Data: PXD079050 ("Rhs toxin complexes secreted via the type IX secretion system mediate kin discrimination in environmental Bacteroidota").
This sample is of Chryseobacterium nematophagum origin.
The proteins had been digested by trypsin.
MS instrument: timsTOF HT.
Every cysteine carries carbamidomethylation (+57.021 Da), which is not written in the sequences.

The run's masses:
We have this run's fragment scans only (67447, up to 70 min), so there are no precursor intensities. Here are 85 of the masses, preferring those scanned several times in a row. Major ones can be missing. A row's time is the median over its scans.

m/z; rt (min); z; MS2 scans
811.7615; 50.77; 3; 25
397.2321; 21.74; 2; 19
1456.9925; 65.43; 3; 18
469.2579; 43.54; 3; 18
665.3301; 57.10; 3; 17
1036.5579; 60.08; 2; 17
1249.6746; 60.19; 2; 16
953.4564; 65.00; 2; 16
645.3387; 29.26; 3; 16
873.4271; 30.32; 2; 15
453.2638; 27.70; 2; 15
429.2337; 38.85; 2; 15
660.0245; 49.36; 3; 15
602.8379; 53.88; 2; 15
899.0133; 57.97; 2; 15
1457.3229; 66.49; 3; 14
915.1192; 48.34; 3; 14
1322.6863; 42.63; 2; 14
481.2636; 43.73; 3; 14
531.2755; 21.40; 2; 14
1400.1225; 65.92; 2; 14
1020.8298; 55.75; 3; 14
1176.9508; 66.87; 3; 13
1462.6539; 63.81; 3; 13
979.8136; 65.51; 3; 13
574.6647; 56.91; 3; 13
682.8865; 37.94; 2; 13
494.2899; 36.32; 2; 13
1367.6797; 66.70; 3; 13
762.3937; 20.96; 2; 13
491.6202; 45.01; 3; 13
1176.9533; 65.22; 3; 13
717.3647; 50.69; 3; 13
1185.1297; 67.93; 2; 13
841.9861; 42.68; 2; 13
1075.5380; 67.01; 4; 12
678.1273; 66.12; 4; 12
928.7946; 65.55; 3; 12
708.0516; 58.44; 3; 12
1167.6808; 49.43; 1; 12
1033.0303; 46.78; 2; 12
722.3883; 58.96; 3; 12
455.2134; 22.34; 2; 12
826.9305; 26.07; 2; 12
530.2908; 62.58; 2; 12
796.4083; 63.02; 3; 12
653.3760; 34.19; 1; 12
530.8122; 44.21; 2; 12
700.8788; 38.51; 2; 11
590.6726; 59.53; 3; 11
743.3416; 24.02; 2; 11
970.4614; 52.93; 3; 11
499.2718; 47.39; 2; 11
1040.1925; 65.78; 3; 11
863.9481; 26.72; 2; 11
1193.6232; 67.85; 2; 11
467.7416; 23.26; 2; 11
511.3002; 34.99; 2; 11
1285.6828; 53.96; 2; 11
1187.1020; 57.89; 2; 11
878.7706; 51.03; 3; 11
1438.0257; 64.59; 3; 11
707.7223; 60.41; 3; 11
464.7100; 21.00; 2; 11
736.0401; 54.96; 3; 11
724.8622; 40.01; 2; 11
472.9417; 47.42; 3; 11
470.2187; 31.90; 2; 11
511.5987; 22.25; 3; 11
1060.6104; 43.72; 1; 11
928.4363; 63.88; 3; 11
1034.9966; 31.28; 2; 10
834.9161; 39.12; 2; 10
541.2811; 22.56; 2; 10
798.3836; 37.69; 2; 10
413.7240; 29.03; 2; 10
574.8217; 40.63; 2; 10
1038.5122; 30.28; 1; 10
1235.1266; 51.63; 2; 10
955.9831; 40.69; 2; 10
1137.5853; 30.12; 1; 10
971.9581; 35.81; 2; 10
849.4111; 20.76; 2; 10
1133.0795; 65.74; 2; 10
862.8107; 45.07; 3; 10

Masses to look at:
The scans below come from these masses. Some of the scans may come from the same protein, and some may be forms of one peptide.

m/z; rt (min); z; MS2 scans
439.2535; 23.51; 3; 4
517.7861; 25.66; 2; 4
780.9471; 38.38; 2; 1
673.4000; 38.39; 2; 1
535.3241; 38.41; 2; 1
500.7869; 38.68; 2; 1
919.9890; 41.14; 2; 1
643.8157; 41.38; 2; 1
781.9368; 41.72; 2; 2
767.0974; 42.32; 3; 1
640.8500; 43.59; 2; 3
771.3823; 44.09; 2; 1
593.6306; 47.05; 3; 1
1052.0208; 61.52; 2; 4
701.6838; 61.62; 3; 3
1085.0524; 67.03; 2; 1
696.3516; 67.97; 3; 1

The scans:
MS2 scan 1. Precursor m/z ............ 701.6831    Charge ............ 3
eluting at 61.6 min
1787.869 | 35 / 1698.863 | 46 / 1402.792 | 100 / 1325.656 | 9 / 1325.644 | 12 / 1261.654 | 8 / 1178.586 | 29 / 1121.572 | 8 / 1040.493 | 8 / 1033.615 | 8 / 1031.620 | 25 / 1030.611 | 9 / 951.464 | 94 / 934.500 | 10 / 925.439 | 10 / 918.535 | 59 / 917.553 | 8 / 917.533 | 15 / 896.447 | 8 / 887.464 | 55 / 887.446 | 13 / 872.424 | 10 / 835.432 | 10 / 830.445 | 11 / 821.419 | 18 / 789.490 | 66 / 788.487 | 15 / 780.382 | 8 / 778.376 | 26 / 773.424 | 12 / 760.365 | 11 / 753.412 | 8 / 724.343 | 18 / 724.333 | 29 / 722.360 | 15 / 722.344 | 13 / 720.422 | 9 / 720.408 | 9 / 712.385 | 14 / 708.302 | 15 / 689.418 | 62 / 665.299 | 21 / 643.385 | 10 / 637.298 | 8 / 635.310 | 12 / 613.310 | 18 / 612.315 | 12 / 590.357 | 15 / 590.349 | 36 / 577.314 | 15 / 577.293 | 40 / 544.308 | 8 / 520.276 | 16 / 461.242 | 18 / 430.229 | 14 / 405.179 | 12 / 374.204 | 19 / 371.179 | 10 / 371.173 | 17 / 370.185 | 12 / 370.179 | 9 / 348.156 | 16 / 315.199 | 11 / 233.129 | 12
Possible sequences:
1. SMVSPYIFGGIGGLM[Oxidation]FDAPK [near certain, 99%]
Fragment matches: 951.464 = y9; 887.464 = y9-CH4SO; 1698.863 = y16; 577.293 = y5; 724.333 = y6; 1178.586 = y12; 778.376 = b7; 665.299 = b6; 374.204 = internal PYI; 461.242 = internal SPYI; 348.156 = internal SPY; 430.229 = y4; 773.424 = y7-CH4SO; 405.179 = b4; 830.445 = y8-CH4SO; 760.365 = b7-H2O; 315.199 = y3; 925.439 = b8; 1325.656 = y13; 1121.572 = y11; 637.298 = a6; 1261.654 = y13-CH4SO

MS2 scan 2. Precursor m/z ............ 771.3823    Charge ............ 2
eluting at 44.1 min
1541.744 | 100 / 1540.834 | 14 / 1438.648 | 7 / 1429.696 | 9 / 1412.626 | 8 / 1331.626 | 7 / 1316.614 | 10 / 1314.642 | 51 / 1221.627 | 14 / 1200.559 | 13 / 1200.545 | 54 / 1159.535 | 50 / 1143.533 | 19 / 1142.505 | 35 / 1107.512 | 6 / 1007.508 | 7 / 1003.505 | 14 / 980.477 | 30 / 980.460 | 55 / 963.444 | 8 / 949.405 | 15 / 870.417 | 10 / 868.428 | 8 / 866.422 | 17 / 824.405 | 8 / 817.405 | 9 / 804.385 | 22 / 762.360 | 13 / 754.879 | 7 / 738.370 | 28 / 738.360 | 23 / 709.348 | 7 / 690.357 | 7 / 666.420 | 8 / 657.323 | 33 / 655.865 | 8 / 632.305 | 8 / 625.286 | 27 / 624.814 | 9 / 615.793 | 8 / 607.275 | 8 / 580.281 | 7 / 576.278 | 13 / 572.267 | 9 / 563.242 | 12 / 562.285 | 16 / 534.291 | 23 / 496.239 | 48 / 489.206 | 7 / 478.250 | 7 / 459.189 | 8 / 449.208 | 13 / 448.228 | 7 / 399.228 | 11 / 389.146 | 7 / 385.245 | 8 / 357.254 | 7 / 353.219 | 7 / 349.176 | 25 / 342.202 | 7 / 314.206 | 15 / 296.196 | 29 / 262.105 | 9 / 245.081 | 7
Possible sequences:
1. LDLGYNQIQ[Deamidated]FSDK [near certain, 99%]
Fragment matches: 1541.744 = precursor; 980.460 = y8; 496.239 = y4; 657.323 = y11²⁺; 738.370 = y6; 625.286 = y5; 349.176 = y3; 534.291 = a5; 804.385 = b7; 1143.533 = y9; 866.422 = y7; 562.285 = b5; 314.206 = a3; 762.360 = precursor-H2O²⁺; 1200.559 = y10; 399.228 = b4; 572.267 = y9²⁺; 963.444 = y8-NH3; 607.275 = y5-H2O; 342.202 = b3

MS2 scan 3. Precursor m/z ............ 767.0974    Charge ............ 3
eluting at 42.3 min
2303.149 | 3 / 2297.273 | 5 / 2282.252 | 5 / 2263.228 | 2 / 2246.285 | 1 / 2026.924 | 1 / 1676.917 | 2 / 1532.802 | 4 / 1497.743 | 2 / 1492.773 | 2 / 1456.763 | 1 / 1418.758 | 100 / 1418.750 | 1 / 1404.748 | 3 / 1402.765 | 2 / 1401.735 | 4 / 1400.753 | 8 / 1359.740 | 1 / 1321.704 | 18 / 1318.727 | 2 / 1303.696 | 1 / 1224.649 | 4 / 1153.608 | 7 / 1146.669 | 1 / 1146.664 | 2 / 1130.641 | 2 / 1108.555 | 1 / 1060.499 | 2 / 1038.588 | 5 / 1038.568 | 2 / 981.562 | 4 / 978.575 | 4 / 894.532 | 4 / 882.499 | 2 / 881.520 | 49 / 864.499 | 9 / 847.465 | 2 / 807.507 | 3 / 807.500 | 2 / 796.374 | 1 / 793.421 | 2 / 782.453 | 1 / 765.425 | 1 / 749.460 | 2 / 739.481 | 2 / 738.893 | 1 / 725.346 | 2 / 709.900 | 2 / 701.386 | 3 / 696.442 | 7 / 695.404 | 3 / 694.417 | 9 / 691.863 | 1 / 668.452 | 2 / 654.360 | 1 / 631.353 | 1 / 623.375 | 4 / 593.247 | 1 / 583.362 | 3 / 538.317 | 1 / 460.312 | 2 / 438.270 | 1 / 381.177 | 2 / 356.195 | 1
Possible sequences:
1. VKVQQIANPPADGSSIAYTLVK [likely, 75%]
2. none of these [long shot, 25%]
Fragment matches: 881.520 = b8; 1321.704 = y13; 694.417 = y6; 864.499 = b8-NH3; 1400.753 = y14-H2O; 1153.608 = y11; 696.442 = b6; 1038.588 = y10; 623.375 = y5; 894.532 = y8; 1224.649 = y12; 1532.802 = y15; 978.575 = b9; 1401.735 = y14-NH3; 981.562 = y9; 583.362 = b5; 1146.664 = b11; 381.177 = internal PPAD; 807.500 = y7; 1492.773 = b15; 1318.727 = b13; 749.460 = b7-H2O; 460.312 = y4; 1676.917 = b17; 793.421 = y16-H2O²⁺; 631.353 = b12²⁺; 356.195 = internal VQQ; 1303.696 = y13-H2O; 538.317 = b10²⁺; 1418.750 = y14; 438.270 = b4-NH3

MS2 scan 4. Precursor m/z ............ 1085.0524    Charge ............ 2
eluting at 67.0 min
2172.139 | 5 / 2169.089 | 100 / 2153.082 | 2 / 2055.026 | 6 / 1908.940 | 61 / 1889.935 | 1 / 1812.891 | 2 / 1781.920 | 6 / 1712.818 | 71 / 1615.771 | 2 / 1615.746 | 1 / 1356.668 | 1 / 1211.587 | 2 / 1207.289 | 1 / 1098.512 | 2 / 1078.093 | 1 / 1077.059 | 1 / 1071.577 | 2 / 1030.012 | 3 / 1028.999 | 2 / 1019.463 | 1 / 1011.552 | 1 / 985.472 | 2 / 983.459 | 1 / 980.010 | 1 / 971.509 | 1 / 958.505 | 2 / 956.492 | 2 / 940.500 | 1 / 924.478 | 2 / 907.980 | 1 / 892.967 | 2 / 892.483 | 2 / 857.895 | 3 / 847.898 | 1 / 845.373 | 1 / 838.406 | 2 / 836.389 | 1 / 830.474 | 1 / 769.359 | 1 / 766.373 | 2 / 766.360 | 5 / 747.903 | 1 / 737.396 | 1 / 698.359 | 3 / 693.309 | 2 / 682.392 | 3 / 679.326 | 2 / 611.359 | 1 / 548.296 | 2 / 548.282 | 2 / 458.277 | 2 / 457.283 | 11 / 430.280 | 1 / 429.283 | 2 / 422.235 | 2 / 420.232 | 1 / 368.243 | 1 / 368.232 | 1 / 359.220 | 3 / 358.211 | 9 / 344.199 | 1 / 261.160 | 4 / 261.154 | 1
Possible sequences:
1. LFPVPGAFELNFASMQLCK [near certain, 99%]
Fragment matches: 2169.089 = precursor; 1712.818 = y15; 1908.940 = y17; 457.283 = b4; 358.211 = b3; 766.360 = y6; 261.160 = b2; 682.392 = b7; 1071.577 = b10; 958.505 = b9; 1098.512 = y9; 548.282 = y4; 1211.587 = y10; 679.326 = y5; 1615.771 = y14; 344.199 = internal FPV; 420.232 = y3; 847.898 = y15-H2O²⁺; 940.500 = b9-H2O; 611.359 = b6

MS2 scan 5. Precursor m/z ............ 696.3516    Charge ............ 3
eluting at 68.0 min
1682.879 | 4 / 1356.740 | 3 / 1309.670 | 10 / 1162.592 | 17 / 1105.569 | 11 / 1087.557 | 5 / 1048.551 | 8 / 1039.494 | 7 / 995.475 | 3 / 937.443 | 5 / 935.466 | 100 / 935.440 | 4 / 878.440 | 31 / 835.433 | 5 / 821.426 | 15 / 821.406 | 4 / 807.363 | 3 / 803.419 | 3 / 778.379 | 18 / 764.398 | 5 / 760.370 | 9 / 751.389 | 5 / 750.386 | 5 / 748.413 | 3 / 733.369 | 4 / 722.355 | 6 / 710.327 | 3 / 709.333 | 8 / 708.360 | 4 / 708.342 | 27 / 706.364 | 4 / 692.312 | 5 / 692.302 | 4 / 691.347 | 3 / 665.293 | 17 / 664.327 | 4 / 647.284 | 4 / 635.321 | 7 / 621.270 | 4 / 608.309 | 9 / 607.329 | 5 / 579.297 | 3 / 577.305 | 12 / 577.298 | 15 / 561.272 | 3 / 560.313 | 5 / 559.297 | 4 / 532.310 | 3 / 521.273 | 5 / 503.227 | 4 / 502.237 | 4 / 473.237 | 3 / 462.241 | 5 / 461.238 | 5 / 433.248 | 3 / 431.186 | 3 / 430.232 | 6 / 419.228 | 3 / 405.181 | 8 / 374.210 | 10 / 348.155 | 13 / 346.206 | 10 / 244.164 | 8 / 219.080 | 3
Against scan 1, this peptide measures about 15.99 Da lighter. The peaks in common include scan 1's b4, b6, b7, y4 and y5. Shifted by that mass: scan 1's y6 to 708.342, y9 to 935.466, y11 to 1105.569, y12 to 1162.592, y13 to 1309.670.
Possible sequences:
1. SMVSPYIFGGIGGLMFDAPK [near certain, 99%]
Fragment matches: 935.466 = y9; 878.440 = y8; 708.342 = y6; 778.379 = b7; 665.293 = b6; 1162.592 = y12; 577.298 = y5; 821.426 = y7; 348.155 = internal SPY; 1105.569 = y11; 1309.670 = y13; 374.210 = internal PYI; 760.370 = b7-H2O; 244.164 = y2; 405.181 = b4; 1048.551 = y10; 635.321 = internal PYIFGG; 1039.494 = b10; 430.232 = y4; 461.238 = internal SPYI; 521.273 = internal PYIF; 750.386 = a7; 1087.557 = y11-H2O; 502.237 = b5; 647.284 = b6-H2O; 559.297 = y5-H2O; 1682.879 = y16; 219.080 = b2; 803.419 = y7-H2O

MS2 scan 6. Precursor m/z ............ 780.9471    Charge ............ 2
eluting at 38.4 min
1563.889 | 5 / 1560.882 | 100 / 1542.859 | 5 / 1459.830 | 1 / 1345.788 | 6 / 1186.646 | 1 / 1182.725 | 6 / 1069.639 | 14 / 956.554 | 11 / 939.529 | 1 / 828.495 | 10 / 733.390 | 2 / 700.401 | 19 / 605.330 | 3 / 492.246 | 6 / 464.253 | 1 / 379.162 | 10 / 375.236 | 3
Possible sequences:
1. TNYILQKPLDLSR [near certain, 99%]
Fragment matches: 1560.882 = precursor; 700.401 = y6; 1069.639 = y9; 956.554 = y8; 379.162 = b3; 828.495 = y7; 1345.788 = y11; 492.246 = b4; 1182.725 = y10; 375.236 = y3; 605.330 = b5; 733.390 = b6; 1459.830 = y12; 464.253 = a4; 939.529 = y8-NH3; 1186.646 = b10

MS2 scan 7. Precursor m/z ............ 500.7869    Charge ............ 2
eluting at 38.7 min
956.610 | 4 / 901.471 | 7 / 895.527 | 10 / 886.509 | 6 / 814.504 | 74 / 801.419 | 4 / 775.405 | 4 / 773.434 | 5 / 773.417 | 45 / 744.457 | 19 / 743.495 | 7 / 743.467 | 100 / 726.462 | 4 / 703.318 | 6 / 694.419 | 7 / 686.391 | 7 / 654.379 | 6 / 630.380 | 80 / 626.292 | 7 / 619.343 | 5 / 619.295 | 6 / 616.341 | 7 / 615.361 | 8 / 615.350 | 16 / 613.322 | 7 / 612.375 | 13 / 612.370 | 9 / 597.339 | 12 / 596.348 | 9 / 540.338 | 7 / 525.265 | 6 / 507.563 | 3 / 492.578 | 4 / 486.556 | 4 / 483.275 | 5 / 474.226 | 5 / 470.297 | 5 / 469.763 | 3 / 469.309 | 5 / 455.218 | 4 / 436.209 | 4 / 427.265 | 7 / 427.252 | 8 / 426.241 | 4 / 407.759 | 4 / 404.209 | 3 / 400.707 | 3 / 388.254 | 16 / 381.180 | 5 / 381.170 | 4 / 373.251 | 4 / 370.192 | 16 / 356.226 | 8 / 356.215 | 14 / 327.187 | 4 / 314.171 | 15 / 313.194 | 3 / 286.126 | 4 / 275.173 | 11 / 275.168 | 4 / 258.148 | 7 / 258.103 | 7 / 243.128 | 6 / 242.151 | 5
Possible sequences:
1. DAALEILQK [near certain, 98%]
Fragment matches: 743.467 = y6; 630.380 = y5; 814.504 = y7; 388.254 = y3; 314.171 = internal ALE; 275.173 = y2; 612.370 = y5-H2O; 258.148 = y2-NH3; 613.322 = b6; 242.151 = internal LQ; 407.759 = y7²⁺

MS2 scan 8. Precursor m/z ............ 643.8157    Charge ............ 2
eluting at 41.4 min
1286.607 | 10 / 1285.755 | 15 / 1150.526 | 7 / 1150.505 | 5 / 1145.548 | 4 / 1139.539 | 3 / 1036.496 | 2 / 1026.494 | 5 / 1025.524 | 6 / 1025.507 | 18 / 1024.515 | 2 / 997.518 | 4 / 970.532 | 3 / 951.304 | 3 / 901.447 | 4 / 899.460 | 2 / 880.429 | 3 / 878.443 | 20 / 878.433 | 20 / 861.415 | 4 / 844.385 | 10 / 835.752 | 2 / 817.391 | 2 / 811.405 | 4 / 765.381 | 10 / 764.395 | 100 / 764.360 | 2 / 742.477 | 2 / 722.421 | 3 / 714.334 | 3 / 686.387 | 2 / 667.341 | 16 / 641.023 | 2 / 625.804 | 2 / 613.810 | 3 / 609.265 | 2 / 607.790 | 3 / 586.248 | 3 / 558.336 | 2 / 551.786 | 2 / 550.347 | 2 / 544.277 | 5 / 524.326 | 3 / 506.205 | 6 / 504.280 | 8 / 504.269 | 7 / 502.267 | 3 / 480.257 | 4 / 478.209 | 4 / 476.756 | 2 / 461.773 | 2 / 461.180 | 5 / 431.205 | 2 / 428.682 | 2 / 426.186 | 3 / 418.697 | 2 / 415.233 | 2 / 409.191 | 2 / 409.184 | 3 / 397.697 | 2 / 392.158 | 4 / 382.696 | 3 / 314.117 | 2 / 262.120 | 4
Possible sequences:
1. FNFNPYQ[Deamidated]TVR [very likely, 95%]
Fragment matches: 764.395 = y6; 878.433 = y7; 1025.507 = y8; 667.341 = y5; 504.280 = y4; 506.205 = b4-NH3; 262.120 = b2; 861.415 = y7-NH3; 392.158 = b3-NH3; 409.184 = b3; 1139.539 = y9; 382.696 = y6²⁺; 431.205 = y7-NH3²⁺

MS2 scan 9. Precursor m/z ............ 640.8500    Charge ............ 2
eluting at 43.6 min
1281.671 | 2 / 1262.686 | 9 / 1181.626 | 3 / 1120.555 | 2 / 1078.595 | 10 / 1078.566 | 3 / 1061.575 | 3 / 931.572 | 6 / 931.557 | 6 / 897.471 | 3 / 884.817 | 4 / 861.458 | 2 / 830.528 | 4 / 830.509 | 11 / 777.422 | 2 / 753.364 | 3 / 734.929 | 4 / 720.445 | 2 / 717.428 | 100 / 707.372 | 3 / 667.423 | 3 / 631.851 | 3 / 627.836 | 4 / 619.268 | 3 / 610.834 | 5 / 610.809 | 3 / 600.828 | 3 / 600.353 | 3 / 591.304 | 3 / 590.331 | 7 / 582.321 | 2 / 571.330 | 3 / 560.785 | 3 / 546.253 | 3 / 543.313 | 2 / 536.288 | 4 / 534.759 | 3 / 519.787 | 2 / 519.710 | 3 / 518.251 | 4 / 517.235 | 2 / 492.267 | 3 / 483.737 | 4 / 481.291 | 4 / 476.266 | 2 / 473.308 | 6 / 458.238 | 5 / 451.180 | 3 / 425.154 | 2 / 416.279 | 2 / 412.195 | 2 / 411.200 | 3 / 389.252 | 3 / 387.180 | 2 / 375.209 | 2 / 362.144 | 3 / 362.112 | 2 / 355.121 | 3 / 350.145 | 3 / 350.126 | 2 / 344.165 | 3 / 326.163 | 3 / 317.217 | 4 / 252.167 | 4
Possible sequences:
1. TTM[Oxidation]TIPFGVGLK [near certain, 99%]
Fragment matches: 717.428 = y7; 830.509 = y8; 1078.595 = y10; 590.331 = y11²⁺; 931.557 = y9; 473.308 = y5; 458.238 = internal PFGVG; 317.217 = y3; 546.253 = b5-H2O; 631.851 = precursor-H2O²⁺; 451.180 = b4; 1061.575 = y10-NH3; 416.279 = y4

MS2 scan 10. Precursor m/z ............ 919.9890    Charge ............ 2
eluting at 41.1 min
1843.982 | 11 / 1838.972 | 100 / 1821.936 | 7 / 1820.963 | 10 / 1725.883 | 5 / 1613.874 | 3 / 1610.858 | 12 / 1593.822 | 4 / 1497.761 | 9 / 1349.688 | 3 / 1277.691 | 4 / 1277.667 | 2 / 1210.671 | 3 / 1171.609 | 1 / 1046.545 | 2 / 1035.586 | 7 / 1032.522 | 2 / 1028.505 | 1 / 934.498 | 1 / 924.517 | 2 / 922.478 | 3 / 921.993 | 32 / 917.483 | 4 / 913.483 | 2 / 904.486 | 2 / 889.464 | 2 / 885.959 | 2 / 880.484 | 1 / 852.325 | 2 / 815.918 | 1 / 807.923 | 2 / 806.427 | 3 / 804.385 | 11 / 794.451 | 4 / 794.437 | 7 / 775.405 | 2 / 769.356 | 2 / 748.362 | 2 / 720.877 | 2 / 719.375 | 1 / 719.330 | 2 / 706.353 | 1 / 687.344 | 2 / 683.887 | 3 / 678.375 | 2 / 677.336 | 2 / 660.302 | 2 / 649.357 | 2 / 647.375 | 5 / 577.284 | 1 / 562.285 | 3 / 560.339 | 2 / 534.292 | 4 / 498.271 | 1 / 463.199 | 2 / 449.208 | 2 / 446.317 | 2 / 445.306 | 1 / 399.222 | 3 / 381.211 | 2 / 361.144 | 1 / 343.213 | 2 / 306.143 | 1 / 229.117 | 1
Compared with scan 2, the neutral mass is about 297.21 Da heavier. The peaks in common include that scan's b4, b5 and b7. Shifted by that mass, divided by the ion's charge: scan 2's y6 to 1035.586 (y9 here), y8 to 1277.691 (y11 here), y9²⁺ to 720.877 (y12²⁺ here), y10 to 1497.761 (y13 here).
Possible sequences:
1. LDLGYNQIQFSDKVAK [near certain, 99%]
Fragment matches: 1838.972 = precursor; 1610.858 = y14; 804.385 = b7; 1497.761 = y13; 1035.586 = y9; 794.437 = y7; 647.375 = y6; 1725.883 = y15; 1277.691 = y11; 917.483 = b8; 1593.822 = y14-NH3; 534.292 = a5; 562.285 = b5; 399.222 = b4; 904.486 = y8-H2O; 560.339 = y5; 720.877 = y12²⁺; 381.211 = b4-H2O; 1028.505 = b9-NH3; 229.117 = b2; 445.306 = y4

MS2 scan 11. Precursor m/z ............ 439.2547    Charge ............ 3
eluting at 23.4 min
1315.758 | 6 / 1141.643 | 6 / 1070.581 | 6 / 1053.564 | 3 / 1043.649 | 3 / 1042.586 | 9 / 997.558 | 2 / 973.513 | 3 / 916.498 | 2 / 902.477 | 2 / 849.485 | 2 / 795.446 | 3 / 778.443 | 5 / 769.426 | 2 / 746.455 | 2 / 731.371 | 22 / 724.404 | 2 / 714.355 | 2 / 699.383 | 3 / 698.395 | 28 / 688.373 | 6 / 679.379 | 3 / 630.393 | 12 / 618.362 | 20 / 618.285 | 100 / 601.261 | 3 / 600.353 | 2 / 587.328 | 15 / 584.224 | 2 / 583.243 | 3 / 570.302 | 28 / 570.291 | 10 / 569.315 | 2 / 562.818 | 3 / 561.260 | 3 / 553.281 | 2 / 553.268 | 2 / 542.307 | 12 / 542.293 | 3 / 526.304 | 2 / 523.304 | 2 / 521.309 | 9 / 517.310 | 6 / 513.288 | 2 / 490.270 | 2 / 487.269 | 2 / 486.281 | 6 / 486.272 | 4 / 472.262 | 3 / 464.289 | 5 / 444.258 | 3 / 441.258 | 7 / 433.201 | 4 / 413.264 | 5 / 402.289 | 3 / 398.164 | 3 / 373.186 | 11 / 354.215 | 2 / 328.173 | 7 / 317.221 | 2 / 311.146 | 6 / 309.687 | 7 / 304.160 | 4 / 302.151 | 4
Possible sequences:
1. GNRLEKPGFAVK [near certain, 99%]
Fragment matches: 698.395 = b6; 570.302 = b5; 618.362 = y6; 542.307 = a5; 373.186 = internal PGFA; 521.309 = y5; 1042.586 = a10; 328.173 = b3; 441.258 = b4; 309.687 = y6²⁺; 1070.581 = b10; 311.146 = b3-NH3; 1315.758 = precursor; 486.281 = y9-NH3²⁺; 464.289 = y4; 413.264 = a4; 302.151 = internal PGF; 1053.564 = b10-NH3; 795.446 = b7; 746.455 = y7; 553.268 = b5-NH3; 317.221 = y3

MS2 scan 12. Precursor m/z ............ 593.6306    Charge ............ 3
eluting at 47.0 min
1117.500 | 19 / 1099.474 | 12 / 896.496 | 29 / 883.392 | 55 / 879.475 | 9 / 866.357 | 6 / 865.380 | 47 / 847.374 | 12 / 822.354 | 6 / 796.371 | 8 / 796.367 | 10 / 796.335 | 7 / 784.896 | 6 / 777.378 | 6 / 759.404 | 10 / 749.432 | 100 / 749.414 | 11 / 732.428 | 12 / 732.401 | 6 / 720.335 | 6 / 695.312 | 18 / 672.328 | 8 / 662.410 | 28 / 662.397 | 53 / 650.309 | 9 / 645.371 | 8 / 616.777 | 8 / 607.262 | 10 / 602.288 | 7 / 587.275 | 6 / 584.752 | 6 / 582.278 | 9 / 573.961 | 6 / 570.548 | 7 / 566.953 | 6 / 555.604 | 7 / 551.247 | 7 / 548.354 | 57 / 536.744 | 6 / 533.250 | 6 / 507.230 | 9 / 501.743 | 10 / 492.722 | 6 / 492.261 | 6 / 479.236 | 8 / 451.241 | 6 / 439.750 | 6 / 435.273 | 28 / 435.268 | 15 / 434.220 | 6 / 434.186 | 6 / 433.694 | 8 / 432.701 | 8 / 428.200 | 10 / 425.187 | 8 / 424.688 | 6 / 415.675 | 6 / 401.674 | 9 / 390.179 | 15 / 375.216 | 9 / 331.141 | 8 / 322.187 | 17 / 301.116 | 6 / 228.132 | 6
Possible sequences:
1. NNHITDTSFSNLLFR [near certain, 99%]
Fragment matches: 749.432 = y6; 548.354 = y4; 883.392 = b8; 662.397 = y5; 865.380 = b8-H2O; 896.496 = y7; 435.273 = y3; 1117.500 = b10; 695.312 = b6; 322.187 = y2; 1099.474 = b10-H2O; 796.367 = b7; 607.262 = b11-H2O²⁺; 375.216 = y6²⁺; 879.475 = y7-NH3; 645.371 = y5-NH3; 479.236 = b4; 439.750 = y7-H2O²⁺; 451.241 = a4; 720.335 = b13-H2O²⁺; 492.261 = y8²⁺; 732.401 = y6-NH3; 866.357 = b8-NH3

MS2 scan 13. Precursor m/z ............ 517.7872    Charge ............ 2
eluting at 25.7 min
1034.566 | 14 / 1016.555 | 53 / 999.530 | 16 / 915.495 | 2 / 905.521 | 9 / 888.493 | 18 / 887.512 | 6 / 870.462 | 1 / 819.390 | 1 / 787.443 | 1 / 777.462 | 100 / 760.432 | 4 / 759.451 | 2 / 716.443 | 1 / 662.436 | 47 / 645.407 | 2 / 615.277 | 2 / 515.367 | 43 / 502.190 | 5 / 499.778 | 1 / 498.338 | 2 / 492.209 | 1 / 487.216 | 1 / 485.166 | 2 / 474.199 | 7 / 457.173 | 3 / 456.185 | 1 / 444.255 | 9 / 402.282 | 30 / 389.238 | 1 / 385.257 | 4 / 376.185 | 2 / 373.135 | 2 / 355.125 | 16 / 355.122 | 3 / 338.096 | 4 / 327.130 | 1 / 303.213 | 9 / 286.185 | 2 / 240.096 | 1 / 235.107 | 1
Possible sequences:
1. EQDFLVKR [near certain, 99%]
Fragment matches: 777.462 = y6; 662.436 = y5; 515.367 = y4; 402.282 = y3; 888.493 = y7-NH3; 355.125 = b3-H2O; 1034.566 = precursor; 905.521 = y7; 303.213 = y2; 444.255 = y7-H2O²⁺; 887.512 = y7-H2O; 502.190 = b4-H2O; 760.432 = y6-NH3; 385.257 = y3-NH3; 286.185 = y2-NH3; 615.277 = b5-H2O; 498.338 = y4-NH3; 376.185 = internal DFL; 759.451 = y6-H2O; 645.407 = y5-NH3; 373.135 = b3; 240.096 = b2-H2O; 389.238 = y6²⁺

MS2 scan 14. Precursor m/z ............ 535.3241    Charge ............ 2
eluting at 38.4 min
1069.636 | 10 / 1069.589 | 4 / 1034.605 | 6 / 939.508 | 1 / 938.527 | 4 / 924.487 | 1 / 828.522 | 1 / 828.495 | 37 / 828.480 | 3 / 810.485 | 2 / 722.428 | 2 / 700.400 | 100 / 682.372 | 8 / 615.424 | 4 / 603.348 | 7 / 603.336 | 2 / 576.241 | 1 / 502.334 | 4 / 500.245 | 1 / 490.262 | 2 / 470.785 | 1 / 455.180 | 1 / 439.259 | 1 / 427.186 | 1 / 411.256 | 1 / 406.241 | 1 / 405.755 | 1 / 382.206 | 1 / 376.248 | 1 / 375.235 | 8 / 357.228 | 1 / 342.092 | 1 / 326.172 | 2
Against scan 6, this peptide measures about 491.25 Da lighter. The peaks in common include scan 6's y3, y6 and y7.
Possible sequences:
1. LQKPLDLSR [near certain, 99%]
Fragment matches: 700.400 = y6; 828.495 = y7; 1069.636 = precursor; 375.235 = y3; 603.348 = y5; 810.485 = y7-H2O; 490.262 = y4; 326.172 = internal PLD; 406.241 = y7-NH3²⁺; 439.259 = b8-H2O²⁺; 357.228 = y3-H2O

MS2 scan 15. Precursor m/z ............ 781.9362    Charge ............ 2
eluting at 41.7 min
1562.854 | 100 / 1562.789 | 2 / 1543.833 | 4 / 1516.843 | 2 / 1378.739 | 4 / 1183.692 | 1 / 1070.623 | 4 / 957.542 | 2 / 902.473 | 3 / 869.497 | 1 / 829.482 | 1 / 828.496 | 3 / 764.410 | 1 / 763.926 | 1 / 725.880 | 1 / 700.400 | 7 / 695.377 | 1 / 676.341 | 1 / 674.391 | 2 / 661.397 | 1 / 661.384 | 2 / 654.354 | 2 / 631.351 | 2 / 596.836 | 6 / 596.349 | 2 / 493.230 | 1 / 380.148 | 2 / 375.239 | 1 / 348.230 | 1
Relative to scan 6, this peptide measures about 1.98 Da heavier. Shared peaks include that scan's y3, y6 and y7.
Possible sequences:
1. TN[Deamidated]YILQ[Deamidated]KPLDLSR [toss-up, 50%]
2. TNYILQ[Deamidated]KPLDLSR at M+1 [long shot, 15%]
3. none of these [long shot, 35%]
Fragment matches for the first candidate: 1562.854 = precursor; 700.400 = y6; 1070.623 = y9; 828.496 = y7; 957.542 = y8; 380.148 = b3; 493.230 = b4; 375.239 = y3; 1183.692 = y10

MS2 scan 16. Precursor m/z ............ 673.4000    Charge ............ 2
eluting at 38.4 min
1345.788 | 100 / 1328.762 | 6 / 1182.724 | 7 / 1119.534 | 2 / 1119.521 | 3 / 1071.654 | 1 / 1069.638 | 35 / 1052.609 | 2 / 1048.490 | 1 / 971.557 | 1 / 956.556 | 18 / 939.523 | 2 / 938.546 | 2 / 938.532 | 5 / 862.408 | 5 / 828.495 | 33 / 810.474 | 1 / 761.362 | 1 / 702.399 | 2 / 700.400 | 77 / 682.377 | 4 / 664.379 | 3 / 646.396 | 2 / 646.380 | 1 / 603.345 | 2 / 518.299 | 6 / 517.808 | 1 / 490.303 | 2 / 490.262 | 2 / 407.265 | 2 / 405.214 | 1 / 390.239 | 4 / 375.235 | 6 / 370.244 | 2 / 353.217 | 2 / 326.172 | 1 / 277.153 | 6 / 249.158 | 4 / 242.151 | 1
Compared with scan 6, the neutral mass is about 215.09 Da lighter. The peaks in common include that scan's y3, y6, y7, y8, y9 and y10. Moved by the same mass: scan 6's b4 to 277.153 (b2 here), b5 to 390.239 (b3 here), b6 to 518.299 (b4 here), b10 to 971.557 (b8 here).
Possible sequences:
1. YILQKPLDLSR [near certain, 99%]
Fragment matches: 1345.788 = precursor; 700.400 = y6; 1069.638 = y9; 828.495 = y7; 956.556 = y8; 1182.724 = y10; 277.153 = b2; 375.235 = y3; 518.299 = b4; 249.158 = a2; 390.239 = b3; 370.244 = internal LQK; 490.262 = y4; 939.523 = y8-NH3; 603.345 = y5; 646.396 = b5; 1052.609 = y9-NH3; 490.303 = a4; 938.546 = y8-H2O; 971.557 = b8; 242.151 = internal LQ; 326.172 = internal PLD

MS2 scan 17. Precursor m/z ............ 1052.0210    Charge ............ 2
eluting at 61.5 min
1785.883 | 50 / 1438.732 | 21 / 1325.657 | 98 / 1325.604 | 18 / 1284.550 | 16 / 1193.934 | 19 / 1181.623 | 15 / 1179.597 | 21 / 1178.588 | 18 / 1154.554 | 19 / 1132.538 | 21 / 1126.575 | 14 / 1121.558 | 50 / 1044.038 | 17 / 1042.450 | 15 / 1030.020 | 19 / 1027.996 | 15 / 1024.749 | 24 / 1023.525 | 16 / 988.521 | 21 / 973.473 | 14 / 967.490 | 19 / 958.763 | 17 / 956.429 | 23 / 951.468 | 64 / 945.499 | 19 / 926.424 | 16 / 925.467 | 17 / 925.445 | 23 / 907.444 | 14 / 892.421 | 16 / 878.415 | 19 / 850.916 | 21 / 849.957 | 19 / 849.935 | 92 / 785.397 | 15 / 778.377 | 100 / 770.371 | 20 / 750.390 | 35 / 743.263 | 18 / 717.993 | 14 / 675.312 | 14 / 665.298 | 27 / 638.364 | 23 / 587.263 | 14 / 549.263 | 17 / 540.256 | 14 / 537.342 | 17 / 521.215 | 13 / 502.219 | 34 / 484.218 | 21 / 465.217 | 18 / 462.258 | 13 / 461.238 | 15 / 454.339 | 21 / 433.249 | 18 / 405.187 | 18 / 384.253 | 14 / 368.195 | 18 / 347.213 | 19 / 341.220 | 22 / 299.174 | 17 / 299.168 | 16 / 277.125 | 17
Same neutral mass as scan 1, at another charge and at about the same time. The peaks in common include scan 1's b4, b6, b7, b8, y9, y11, y12 and y13.
Possible sequences:
1. SMVSPYIFGGIGGLM[Oxidation]FDAPK [very likely, 90%]
Fragment matches: 778.377 = b7; 1325.657 = y13; 849.935 = y16²⁺; 951.468 = y9; 1121.558 = y11; 1785.883 = y17; 750.390 = a7; 665.298 = b6; 925.445 = b8; 341.220 = internal IGGL; 484.218 = b5-H2O; 1179.597 = y12 M+1; 1438.732 = y14; 465.217 = internal GLM[Oxidation]F; 1178.588 = y12; 405.187 = b4; 461.238 = internal SPYI; 907.444 = b8-H2O

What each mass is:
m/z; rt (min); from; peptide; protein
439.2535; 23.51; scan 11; GNRLEKPGFAVK; Glycosylasparaginase (A0A3M7LC66)
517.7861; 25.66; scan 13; EQDFLVKR; DUF6089 domain-containing protein (A0A3M7LG67)
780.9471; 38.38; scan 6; TNYILQKPLDLSR; DUF6089 domain-containing protein (A0A3M7LG67)
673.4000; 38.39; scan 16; YILQKPLDLSR; DUF6089 domain-containing protein (A0A3M7LG67)
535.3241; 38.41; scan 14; LQKPLDLSR; DUF6089 domain-containing protein (A0A3M7LG67)
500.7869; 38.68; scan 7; DAALEILQK; ribH
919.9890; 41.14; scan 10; LDLGYNQIQFSDKVAK; DUF6089 domain-containing protein (A0A3M7LG67)
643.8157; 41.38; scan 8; FNFNPYQ[Deamidated]TVR; DUF6089 domain-containing protein (A0A3M7LG67)
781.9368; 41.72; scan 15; TN[Deamidated]YILQ[Deamidated]KPLDLSR (uncertain); DUF6089 domain-containing protein (A0A3M7LG67), if the peptide is right
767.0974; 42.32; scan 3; VKVQQIANPPADGSSIAYTLVK (uncertain); -
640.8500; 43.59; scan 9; TTM[Oxidation]TIPFGVGLK; DUF6089 domain-containing protein (A0A3M7LG67)
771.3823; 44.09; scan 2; LDLGYNQIQ[Deamidated]FSDK; DUF6089 domain-containing protein (A0A3M7LG67)
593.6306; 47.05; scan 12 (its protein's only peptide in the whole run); NNHITDTSFSNLLFR; Aminodeoxychorismate lyase (A0A3M7TC48) (rests on one peptide)
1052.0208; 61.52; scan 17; SMVSPYIFGGIGGLM[Oxidation]FDAPK; DUF6089 domain-containing protein (A0A3M7LG67)
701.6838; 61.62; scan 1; SMVSPYIFGGIGGLM[Oxidation]FDAPK; DUF6089 domain-containing protein (A0A3M7LG67)
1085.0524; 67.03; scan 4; LFPVPGAFELNFASMQLCK; ribH
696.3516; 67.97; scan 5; SMVSPYIFGGIGGLMFDAPK; DUF6089 domain-containing protein (A0A3M7LG67)

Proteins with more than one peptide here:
- Scans 1, 2, 5, 6, 8, 9, 10, 13, 14, 16 and 17: 9 peptides of DUF6089 domain-containing protein (D1632_00630, A0A3M7LG67). These scans cover residues 42-54, 70-95, 130-149, 185-196 and 260-267 of its 297 residues. Scan 15 may belong here too.
- Scans 4 and 7: 2 peptides of 6,7-dimethyl-8-ribityllumazine synthase (ribH, A0A3M7LFM8). These scans cover residues 39-47 and 57-75 of its 171 residues.